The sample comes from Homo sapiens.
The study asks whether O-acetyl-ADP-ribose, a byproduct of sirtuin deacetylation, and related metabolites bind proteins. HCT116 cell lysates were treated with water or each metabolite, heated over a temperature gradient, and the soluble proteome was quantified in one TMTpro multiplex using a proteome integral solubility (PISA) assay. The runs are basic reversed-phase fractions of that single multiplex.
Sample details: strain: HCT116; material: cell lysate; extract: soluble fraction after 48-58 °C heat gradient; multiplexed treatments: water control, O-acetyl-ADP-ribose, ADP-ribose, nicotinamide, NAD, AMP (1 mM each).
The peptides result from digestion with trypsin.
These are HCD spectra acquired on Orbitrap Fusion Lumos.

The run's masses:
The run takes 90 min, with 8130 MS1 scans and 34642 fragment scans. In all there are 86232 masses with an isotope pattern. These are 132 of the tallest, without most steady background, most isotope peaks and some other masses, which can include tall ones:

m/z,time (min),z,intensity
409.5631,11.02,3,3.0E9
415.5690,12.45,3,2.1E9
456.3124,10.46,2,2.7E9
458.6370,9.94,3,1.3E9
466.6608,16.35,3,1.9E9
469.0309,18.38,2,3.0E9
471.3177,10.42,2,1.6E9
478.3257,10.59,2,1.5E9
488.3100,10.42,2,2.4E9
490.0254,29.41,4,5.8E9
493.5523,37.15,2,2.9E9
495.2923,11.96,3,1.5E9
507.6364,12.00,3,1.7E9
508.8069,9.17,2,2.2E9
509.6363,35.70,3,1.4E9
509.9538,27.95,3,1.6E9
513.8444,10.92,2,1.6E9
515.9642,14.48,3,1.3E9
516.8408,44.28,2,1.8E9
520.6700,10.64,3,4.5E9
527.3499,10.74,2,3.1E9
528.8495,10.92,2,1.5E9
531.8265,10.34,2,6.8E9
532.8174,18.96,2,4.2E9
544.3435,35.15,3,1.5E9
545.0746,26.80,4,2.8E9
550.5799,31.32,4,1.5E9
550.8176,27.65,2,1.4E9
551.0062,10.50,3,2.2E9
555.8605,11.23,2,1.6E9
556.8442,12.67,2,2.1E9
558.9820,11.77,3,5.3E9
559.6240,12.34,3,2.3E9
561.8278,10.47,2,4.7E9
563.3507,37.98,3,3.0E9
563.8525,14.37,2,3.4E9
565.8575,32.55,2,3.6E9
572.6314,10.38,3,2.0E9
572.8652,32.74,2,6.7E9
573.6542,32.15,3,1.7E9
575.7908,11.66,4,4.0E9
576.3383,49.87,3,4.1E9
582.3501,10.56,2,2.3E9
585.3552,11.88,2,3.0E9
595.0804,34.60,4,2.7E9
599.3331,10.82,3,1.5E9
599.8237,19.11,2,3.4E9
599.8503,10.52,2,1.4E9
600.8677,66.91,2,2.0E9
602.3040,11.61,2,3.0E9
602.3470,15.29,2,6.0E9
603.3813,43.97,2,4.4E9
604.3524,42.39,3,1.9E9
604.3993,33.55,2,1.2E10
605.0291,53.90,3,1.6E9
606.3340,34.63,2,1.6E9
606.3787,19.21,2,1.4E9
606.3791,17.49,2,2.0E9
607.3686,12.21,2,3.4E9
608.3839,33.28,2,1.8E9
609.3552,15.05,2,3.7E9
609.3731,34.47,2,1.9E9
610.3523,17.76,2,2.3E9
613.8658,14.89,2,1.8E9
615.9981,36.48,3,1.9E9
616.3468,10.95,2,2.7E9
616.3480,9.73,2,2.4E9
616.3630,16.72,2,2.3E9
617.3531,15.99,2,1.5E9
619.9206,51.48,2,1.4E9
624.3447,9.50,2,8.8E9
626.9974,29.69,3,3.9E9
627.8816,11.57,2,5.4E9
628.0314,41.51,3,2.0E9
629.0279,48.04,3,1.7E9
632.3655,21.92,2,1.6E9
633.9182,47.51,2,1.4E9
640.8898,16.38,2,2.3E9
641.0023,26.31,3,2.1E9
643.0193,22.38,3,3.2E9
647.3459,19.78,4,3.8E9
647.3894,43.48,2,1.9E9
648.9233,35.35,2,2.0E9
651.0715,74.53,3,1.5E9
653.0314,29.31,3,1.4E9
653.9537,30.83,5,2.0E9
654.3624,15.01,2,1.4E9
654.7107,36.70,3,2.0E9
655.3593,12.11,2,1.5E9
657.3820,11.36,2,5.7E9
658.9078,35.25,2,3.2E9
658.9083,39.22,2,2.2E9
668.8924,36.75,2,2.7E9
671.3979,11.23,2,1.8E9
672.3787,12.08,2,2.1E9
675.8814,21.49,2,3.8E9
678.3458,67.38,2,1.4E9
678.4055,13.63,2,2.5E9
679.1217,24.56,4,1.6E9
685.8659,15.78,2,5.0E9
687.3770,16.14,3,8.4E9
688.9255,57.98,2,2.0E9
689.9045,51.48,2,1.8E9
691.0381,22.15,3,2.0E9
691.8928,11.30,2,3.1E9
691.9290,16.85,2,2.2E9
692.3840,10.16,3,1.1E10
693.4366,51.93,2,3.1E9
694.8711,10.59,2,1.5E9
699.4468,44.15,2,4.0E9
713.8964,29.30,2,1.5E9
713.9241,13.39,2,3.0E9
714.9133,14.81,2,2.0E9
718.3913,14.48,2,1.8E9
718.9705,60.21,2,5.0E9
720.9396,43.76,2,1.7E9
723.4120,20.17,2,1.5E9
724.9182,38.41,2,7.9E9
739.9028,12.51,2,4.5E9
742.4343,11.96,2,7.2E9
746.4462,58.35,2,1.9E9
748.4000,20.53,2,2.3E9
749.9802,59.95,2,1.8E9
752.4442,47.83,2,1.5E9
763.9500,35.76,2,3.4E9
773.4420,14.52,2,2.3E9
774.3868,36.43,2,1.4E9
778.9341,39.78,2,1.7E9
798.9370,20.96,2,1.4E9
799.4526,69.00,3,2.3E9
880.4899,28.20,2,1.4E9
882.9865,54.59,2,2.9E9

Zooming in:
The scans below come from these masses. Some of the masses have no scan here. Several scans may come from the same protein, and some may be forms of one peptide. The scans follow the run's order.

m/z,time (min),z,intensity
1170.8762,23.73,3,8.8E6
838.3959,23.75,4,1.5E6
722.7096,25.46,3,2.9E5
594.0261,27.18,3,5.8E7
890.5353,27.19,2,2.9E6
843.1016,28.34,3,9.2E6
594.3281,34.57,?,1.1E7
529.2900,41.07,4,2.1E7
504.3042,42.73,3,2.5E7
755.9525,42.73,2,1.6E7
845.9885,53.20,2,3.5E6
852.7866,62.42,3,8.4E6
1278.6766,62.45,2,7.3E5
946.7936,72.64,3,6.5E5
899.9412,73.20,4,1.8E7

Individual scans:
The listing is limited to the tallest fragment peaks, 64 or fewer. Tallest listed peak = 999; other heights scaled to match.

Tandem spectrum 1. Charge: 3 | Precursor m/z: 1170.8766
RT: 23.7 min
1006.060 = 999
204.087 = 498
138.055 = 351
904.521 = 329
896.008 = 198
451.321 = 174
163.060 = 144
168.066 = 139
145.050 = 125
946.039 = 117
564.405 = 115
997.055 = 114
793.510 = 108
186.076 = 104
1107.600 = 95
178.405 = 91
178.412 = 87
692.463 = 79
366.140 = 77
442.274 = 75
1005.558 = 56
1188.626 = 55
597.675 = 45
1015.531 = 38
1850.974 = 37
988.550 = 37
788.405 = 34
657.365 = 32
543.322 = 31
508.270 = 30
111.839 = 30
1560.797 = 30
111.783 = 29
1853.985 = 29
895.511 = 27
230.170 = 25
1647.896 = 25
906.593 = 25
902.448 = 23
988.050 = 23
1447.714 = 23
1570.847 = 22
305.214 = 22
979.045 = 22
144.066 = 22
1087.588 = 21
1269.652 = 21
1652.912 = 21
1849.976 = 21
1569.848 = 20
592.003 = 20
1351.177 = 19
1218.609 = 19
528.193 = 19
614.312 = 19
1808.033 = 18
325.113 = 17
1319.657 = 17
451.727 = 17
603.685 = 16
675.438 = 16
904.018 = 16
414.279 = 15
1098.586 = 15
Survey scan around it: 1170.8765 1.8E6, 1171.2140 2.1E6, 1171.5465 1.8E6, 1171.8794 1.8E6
Top hit: [+304.2071]-HTNMN[+1702.5813]LTQLK[+304.2071]
Reliability: probable, 90%
Marked peaks:
138.055 → HexNAc fragment
144.066 → HexNAc fragment
168.066 → HexNAc-2H2O
186.076 → HexNAc-H2O
204.087 → HexNAc
305.214 → whole tag
366.140 → HexHexNAc
414.279 → a1
442.274 → b1
451.321 → y1
451.727 → b5++
508.270 → b6++
528.193 → Hex2HexNAc
543.322 → b2
564.405 → y2
614.312 → b8-NH3++
657.365 → b3
675.438 → y3-NH3
692.463 → y3
788.405 → b4
793.510 → y4
902.448 → b5
904.521 → Y0++
906.593 → y5
1006.060 → Y1++
1015.531 → b6
1107.600 → Y2++
1188.626 → Y3++
1269.652 → Y4++
1808.033 → Y0

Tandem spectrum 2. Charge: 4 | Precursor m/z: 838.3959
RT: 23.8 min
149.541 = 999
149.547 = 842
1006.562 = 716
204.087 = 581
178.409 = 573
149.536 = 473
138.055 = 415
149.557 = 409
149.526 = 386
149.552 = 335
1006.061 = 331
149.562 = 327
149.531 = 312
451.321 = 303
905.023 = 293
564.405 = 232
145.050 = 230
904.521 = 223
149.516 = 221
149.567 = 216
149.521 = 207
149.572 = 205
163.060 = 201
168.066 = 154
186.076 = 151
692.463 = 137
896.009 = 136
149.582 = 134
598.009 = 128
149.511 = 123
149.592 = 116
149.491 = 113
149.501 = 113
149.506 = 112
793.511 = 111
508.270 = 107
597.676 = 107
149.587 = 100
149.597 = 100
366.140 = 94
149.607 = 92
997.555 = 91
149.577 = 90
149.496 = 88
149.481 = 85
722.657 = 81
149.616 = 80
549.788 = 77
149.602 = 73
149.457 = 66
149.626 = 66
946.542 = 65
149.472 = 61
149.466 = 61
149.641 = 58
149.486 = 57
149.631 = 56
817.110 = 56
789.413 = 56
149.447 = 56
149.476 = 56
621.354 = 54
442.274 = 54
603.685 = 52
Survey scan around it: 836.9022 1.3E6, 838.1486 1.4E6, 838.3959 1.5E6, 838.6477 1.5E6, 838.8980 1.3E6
Top hit: [+304.2071]-HTNMN[+1540.5285]LTQLK[+304.2071] selected as M+2
Reliability: probable, 90%
Marked peaks:
138.055 → HexNAc fragment
168.066 → HexNAc-2H2O
186.076 → HexNAc-H2O
204.087 → HexNAc
366.140 → HexHexNAc
442.274 → b1
451.321 → y1
508.270 → b6++
549.788 → b7-H2O++
564.405 → y2
692.463 → y3
793.511 → y4
904.521 → Y0++
905.023 → Y0++ isotope
1006.061 → Y1++
1006.562 → Y1++ isotope

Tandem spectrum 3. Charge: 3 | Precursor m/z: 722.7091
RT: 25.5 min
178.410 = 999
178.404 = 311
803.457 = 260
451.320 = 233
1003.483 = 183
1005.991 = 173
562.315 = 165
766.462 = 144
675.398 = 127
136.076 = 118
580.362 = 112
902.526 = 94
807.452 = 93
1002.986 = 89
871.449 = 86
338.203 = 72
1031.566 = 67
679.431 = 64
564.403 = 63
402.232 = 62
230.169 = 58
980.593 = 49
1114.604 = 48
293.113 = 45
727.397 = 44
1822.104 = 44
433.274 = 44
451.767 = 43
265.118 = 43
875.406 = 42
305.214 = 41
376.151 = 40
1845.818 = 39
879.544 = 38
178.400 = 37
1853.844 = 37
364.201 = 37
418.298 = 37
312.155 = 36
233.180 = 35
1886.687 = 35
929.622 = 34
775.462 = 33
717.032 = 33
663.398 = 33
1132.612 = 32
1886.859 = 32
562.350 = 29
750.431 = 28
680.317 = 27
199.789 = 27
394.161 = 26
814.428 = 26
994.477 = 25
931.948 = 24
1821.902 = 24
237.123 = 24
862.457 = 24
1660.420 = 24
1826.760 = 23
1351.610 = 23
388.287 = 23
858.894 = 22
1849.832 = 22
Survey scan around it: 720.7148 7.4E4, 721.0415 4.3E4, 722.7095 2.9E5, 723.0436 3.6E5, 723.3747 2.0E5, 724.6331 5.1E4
Top hit: not identified

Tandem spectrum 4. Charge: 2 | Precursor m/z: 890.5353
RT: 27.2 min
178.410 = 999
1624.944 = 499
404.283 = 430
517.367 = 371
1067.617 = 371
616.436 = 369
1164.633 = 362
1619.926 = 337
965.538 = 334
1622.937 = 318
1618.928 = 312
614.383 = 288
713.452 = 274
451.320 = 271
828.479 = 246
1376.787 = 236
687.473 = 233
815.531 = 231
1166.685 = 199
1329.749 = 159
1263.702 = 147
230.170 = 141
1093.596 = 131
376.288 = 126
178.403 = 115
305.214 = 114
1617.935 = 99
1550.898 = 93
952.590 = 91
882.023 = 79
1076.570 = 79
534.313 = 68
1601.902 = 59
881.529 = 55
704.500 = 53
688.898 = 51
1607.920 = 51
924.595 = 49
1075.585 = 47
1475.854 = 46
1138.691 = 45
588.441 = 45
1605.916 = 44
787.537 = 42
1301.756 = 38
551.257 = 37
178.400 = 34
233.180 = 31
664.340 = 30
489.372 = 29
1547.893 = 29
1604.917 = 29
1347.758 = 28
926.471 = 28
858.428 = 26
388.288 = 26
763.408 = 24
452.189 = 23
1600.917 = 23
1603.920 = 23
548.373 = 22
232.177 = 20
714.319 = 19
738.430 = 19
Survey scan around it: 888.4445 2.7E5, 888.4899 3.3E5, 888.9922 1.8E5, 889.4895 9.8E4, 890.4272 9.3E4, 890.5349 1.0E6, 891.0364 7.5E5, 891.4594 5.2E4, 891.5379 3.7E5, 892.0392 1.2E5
Top hit: [+304.2071]-VLVAQHDVYK[+304.2071]
Reliability: confident, 99%
Marked peaks:
305.214 → whole tag
376.288 → a1
404.283 → b1
451.320 → y1
452.189 → int(AQHD)
489.372 → a2
517.367 → b2
534.313 → b7++
588.441 → a3
614.383 → y2
616.436 → b3
687.473 → b4
688.898 → y9++
713.452 → y3
787.537 → a5
815.531 → b5
828.479 → y4
881.529 → parent-H2O++
882.023 → parent-NH3++
924.595 → a6
952.590 → b6
965.538 → y5
1067.617 → b7
1075.585 → y6-H2O
1076.570 → y6-NH3
1093.596 → y6
1138.691 → a8
1164.633 → y7
1166.685 → b8
1263.702 → y8
1301.756 → a9
1329.749 → b9
1376.787 → y9

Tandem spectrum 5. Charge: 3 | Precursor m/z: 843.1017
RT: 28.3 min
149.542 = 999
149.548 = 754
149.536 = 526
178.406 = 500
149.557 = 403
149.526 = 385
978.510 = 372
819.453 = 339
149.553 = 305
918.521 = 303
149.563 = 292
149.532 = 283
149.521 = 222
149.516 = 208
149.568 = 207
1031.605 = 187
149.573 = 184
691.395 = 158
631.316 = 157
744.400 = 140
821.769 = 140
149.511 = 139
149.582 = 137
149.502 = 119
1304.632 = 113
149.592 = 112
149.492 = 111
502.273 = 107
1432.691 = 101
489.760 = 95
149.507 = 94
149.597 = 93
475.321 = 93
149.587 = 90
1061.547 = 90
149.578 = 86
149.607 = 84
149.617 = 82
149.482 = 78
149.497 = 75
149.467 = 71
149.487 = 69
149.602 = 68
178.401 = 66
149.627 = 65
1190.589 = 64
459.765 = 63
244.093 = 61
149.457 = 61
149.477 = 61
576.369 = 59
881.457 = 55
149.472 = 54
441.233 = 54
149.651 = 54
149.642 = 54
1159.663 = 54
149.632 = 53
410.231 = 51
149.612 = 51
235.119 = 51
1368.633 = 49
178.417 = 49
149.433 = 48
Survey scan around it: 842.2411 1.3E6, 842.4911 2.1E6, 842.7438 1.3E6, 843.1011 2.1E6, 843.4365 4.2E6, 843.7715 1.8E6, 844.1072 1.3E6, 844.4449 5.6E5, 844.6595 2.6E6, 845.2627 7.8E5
Top hit: [+304.2071]-GITDQVIQNEM[+15.9949]PHIEAQQR
Reliability: confident, 99%
Marked peaks:
441.233 → y7++
475.321 → b2
489.760 → y8++
502.273 → y4
576.369 → b3
631.316 → y5
691.395 → b4
744.400 → y6
819.453 → b5
821.769 → parent-CH4SO+++
881.457 → y7
918.521 → b6
978.510 → y8
1031.605 → b7
1061.547 → y9-CH4SO
1159.663 → b8
1190.589 → y10-CH4SO
1304.632 → y11-CH4SO
1368.633 → y11
1432.691 → y12-CH4SO

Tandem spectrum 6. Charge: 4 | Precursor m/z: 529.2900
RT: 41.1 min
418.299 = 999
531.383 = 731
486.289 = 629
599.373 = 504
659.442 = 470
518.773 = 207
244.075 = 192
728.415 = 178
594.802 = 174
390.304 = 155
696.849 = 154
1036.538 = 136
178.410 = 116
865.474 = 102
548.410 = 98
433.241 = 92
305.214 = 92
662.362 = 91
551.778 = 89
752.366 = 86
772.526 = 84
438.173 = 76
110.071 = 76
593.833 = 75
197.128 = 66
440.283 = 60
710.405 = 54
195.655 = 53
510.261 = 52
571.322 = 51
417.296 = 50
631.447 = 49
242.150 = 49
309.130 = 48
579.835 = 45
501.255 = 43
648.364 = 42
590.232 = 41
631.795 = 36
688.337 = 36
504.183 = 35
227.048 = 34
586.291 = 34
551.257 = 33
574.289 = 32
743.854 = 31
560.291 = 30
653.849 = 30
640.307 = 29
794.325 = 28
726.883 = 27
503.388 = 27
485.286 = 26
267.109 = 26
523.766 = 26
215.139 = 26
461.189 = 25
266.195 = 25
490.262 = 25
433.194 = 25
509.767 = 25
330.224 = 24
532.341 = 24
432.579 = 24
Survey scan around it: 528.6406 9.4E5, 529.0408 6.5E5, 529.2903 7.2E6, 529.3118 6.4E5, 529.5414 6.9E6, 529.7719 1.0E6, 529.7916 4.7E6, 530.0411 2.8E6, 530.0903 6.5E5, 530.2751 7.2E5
Top hit: no peptide assigned

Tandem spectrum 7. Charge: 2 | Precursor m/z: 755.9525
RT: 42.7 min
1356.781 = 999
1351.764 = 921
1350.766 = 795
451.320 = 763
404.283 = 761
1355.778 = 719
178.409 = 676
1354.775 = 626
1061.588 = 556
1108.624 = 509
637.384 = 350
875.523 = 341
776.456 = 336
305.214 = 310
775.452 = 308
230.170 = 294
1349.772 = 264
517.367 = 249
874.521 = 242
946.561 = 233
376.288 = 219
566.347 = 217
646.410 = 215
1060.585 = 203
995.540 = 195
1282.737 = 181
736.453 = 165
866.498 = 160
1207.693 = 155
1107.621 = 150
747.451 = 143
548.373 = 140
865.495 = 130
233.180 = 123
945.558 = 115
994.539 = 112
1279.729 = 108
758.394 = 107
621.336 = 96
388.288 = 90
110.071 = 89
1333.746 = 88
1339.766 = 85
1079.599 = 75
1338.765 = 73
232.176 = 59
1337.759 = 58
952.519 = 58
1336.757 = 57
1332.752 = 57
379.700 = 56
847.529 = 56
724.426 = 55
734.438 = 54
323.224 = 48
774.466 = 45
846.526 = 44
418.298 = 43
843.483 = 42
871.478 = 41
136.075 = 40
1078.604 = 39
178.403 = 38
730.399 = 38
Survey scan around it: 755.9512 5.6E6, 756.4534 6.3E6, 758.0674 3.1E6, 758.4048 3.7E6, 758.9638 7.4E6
Top hit: [+304.2071]-VLEEVADK[+304.2071]
Reliability: confident, 99%
Marked peaks:
305.214 → whole tag
376.288 → a1
404.283 → b1
451.320 → y1
517.367 → b2
566.347 → y2
637.384 → y3
646.410 → b3
736.453 → y4
775.452 → b4
846.526 → a5
865.495 → y5
874.521 → b5
945.558 → b6
994.539 → y6
1060.585 → b7
1107.621 → y7

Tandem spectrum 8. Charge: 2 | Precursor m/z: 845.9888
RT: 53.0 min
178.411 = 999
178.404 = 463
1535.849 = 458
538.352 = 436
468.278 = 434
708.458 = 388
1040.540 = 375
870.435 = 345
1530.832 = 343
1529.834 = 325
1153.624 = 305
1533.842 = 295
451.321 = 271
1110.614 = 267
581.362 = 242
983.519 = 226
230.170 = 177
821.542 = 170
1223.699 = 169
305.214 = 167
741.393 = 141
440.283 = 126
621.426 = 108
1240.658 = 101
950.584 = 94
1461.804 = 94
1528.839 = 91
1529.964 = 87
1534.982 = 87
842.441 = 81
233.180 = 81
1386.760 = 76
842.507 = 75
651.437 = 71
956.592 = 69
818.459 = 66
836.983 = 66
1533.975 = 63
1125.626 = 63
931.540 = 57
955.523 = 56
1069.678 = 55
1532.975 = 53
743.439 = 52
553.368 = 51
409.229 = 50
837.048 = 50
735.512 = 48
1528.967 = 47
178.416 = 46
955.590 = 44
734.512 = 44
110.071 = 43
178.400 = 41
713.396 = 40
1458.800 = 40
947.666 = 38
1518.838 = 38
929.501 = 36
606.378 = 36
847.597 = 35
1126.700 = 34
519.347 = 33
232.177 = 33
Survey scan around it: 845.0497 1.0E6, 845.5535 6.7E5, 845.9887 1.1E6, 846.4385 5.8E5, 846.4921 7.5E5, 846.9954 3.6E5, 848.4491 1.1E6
Top hit: [+304.2071]-YIC[+57.0215]ELGISK[+304.2071]
Reliability: confident, 99%
Marked peaks:
305.214 → whole tag
440.283 → a1
451.321 → y1
468.278 → b1
538.352 → y2
553.368 → a2
581.362 → b2
651.437 → y3
708.458 → y4
713.396 → a3
741.393 → b3
821.542 → y5
836.983 → parent-H2O++
842.441 → a4
870.435 → b4
950.584 → y6
955.523 → a5
983.519 → b5
1040.540 → b6
1110.614 → y7
1125.626 → a7
1153.624 → b7
1223.699 → y8
1240.658 → b8

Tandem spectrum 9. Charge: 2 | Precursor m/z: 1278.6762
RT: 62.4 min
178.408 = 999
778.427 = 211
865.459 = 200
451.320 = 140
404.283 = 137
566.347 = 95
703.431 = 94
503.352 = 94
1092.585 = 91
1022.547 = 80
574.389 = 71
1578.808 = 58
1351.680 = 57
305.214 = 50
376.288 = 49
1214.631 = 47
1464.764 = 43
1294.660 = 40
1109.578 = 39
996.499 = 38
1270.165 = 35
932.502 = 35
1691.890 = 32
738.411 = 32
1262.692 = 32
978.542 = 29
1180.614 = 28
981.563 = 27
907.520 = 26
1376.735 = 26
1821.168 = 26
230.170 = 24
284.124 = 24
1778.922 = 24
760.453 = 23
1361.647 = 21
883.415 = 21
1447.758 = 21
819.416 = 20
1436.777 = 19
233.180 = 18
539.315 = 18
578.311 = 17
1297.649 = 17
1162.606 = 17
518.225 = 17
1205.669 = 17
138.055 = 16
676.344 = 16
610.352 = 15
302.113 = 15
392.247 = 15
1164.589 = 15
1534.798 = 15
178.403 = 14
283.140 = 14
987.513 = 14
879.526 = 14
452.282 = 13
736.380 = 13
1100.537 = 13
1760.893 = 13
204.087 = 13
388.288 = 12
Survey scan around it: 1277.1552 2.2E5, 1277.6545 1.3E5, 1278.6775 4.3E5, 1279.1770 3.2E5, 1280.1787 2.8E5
Top hit: [+304.2071]-VVAEGFDSANGINISPDDK[+304.2071]
Reliability: confident, 99%
Marked peaks:
305.214 → whole tag
376.288 → a1
404.283 → b1
451.320 → y1
503.352 → b2
566.347 → y2
574.389 → b3
703.431 → b4
760.453 → b5
778.427 → y4
865.459 → y5
879.526 → a6
907.520 → b6
978.542 → y6
1022.547 → b7
1092.585 → y7
1109.578 → b8
1162.606 → b9-H2O
1180.614 → b9
1205.669 → y8
1262.692 → y9
1270.165 → parent-NH3++
1294.660 → b10
1351.680 → b11
1376.735 → y10
1436.777 → a12
1447.758 → y11
1464.764 → b12
1534.798 → y12
1578.808 → b13
1691.890 → b14
1778.922 → b15

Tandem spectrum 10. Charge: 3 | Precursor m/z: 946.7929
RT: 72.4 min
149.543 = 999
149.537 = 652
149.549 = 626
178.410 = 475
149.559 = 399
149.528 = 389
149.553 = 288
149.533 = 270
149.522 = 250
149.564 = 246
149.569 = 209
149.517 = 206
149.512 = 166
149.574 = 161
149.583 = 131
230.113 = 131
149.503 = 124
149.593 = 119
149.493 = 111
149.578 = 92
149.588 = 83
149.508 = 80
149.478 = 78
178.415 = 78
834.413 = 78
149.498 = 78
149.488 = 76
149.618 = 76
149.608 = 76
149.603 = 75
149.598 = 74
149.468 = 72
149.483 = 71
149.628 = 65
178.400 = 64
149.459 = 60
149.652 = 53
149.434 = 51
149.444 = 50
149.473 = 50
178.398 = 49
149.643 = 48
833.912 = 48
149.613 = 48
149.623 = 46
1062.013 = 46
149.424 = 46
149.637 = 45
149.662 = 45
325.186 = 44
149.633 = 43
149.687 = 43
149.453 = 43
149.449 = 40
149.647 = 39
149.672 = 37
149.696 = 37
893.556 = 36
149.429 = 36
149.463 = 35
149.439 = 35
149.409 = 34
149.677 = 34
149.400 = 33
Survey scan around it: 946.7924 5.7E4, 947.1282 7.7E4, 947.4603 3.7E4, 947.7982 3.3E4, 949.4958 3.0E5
Top hit: [+304.2071]-GLAPLHWADDDGNPTEQYPLNPN
Reliability: possible, 50%
Marked peaks:
230.113 → y2
833.912 → b13++
834.413 → b13++ isotope
893.556 → b6

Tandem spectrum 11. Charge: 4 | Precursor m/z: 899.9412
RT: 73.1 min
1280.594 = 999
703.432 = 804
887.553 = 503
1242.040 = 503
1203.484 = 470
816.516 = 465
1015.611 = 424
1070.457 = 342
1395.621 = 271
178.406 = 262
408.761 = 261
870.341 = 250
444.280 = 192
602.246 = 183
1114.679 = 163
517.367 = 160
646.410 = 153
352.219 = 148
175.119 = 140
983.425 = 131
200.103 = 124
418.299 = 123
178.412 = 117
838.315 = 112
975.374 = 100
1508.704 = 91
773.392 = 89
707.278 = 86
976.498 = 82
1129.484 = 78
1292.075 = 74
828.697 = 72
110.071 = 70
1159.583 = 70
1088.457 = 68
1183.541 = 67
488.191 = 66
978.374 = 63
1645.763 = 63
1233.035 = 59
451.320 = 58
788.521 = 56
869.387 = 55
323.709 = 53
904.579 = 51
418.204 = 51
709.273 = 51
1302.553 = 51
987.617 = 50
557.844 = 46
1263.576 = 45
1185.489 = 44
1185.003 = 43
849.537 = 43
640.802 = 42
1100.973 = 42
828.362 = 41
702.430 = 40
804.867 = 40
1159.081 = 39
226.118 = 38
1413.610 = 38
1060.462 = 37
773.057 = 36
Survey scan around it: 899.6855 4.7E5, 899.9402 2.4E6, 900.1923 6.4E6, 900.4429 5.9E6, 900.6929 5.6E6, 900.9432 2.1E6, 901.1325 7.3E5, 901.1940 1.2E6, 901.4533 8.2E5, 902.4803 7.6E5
Top hit: [+304.2071]-LVEGLAQVPQGHC[+57.0215]EEHLDPLSIYC[+57.0215]EQDR
Reliability: confident, 99%
Marked peaks:
110.071 → Imm-H
175.119 → y1
200.103 → int(AQ)
226.118 → int(PQ)
418.204 → y3
418.299 → b1
517.367 → b2
640.802 → y10++
646.410 → b3
703.432 → b4
707.278 → y5
709.273 → int(PQGHC[+57.0215]E)
773.057 → b18+++
773.392 → b18+++ isotope
788.521 → a5
816.516 → b5
828.362 → y20+++
828.697 → y20+++ isotope
870.341 → y6
887.553 → b6
976.498 → b15++
983.425 → y7
987.617 → a7
1015.611 → b7
1070.457 → y8
1100.973 → y17++
1114.679 → b8
1129.484 → y18++
1159.081 → b18++
1159.583 → b18++ isotope
1183.541 → y9
1185.003 → y19-NH3++
1233.035 → y20-H2O++
1242.040 → y20++
1263.576 → y10-NH3
1280.594 → y10
1395.621 → y11
1508.704 → y12
1645.763 → y13

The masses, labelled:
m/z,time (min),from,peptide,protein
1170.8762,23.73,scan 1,[+304.2071]-HTNMN[+1702.5813]LTQLK[+304.2071],PON2
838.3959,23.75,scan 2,[+304.2071]-HTNMN[+1540.5285]LTQLK[+304.2071] selected as M+2,PON2
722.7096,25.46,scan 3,unknown,-
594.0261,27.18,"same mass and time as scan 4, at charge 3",[+304.2071]-VLVAQHDVYK[+304.2071],ETFA
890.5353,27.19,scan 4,[+304.2071]-VLVAQHDVYK[+304.2071],ETFA
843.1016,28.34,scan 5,[+304.2071]-GITDQVIQNEM[+15.9949]PHIEAQQR,POLR3F
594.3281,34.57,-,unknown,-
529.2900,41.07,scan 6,unknown,-
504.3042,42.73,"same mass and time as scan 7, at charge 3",[+304.2071]-VLEEVADK[+304.2071],TRIM72
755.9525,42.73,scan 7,[+304.2071]-VLEEVADK[+304.2071],TRIM72
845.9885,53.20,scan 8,[+304.2071]-YIC[+57.0215]ELGISK[+304.2071],POLR3F
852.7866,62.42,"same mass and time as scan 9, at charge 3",[+304.2071]-VVAEGFDSANGINISPDDK[+304.2071],PON2
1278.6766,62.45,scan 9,[+304.2071]-VVAEGFDSANGINISPDDK[+304.2071],PON2
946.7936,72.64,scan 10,[+304.2071]-GLAPLHWADDDGNPTEQYPLNPN (uncertain),"PFAS, if the peptide is right"
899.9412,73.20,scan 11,[+304.2071]-LVEGLAQVPQGHC[+57.0215]EEHLDPLSIYC[+57.0215]EQDR,TRIM72

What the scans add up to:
- Scans 1, 2 and 9: 2 peptides of Serum paraoxonase/arylesterase 2 (PON2, Q15165). These scans cover residues 214-232 and 250-259 of its 354 residues.
- Scans 5 and 8: 2 peptides of DNA-directed RNA polymerase III subunit RPC6 (POLR3F, Q9H1D9). These scans cover residues 32-50 and 219-227 of its 316 residues.
- Scans 7 and 11: 2 peptides of Tripartite motif-containing protein 72 (TRIM72, Q6ZMU5). These scans cover residues 74-101 and 225-232 of its 477 residues.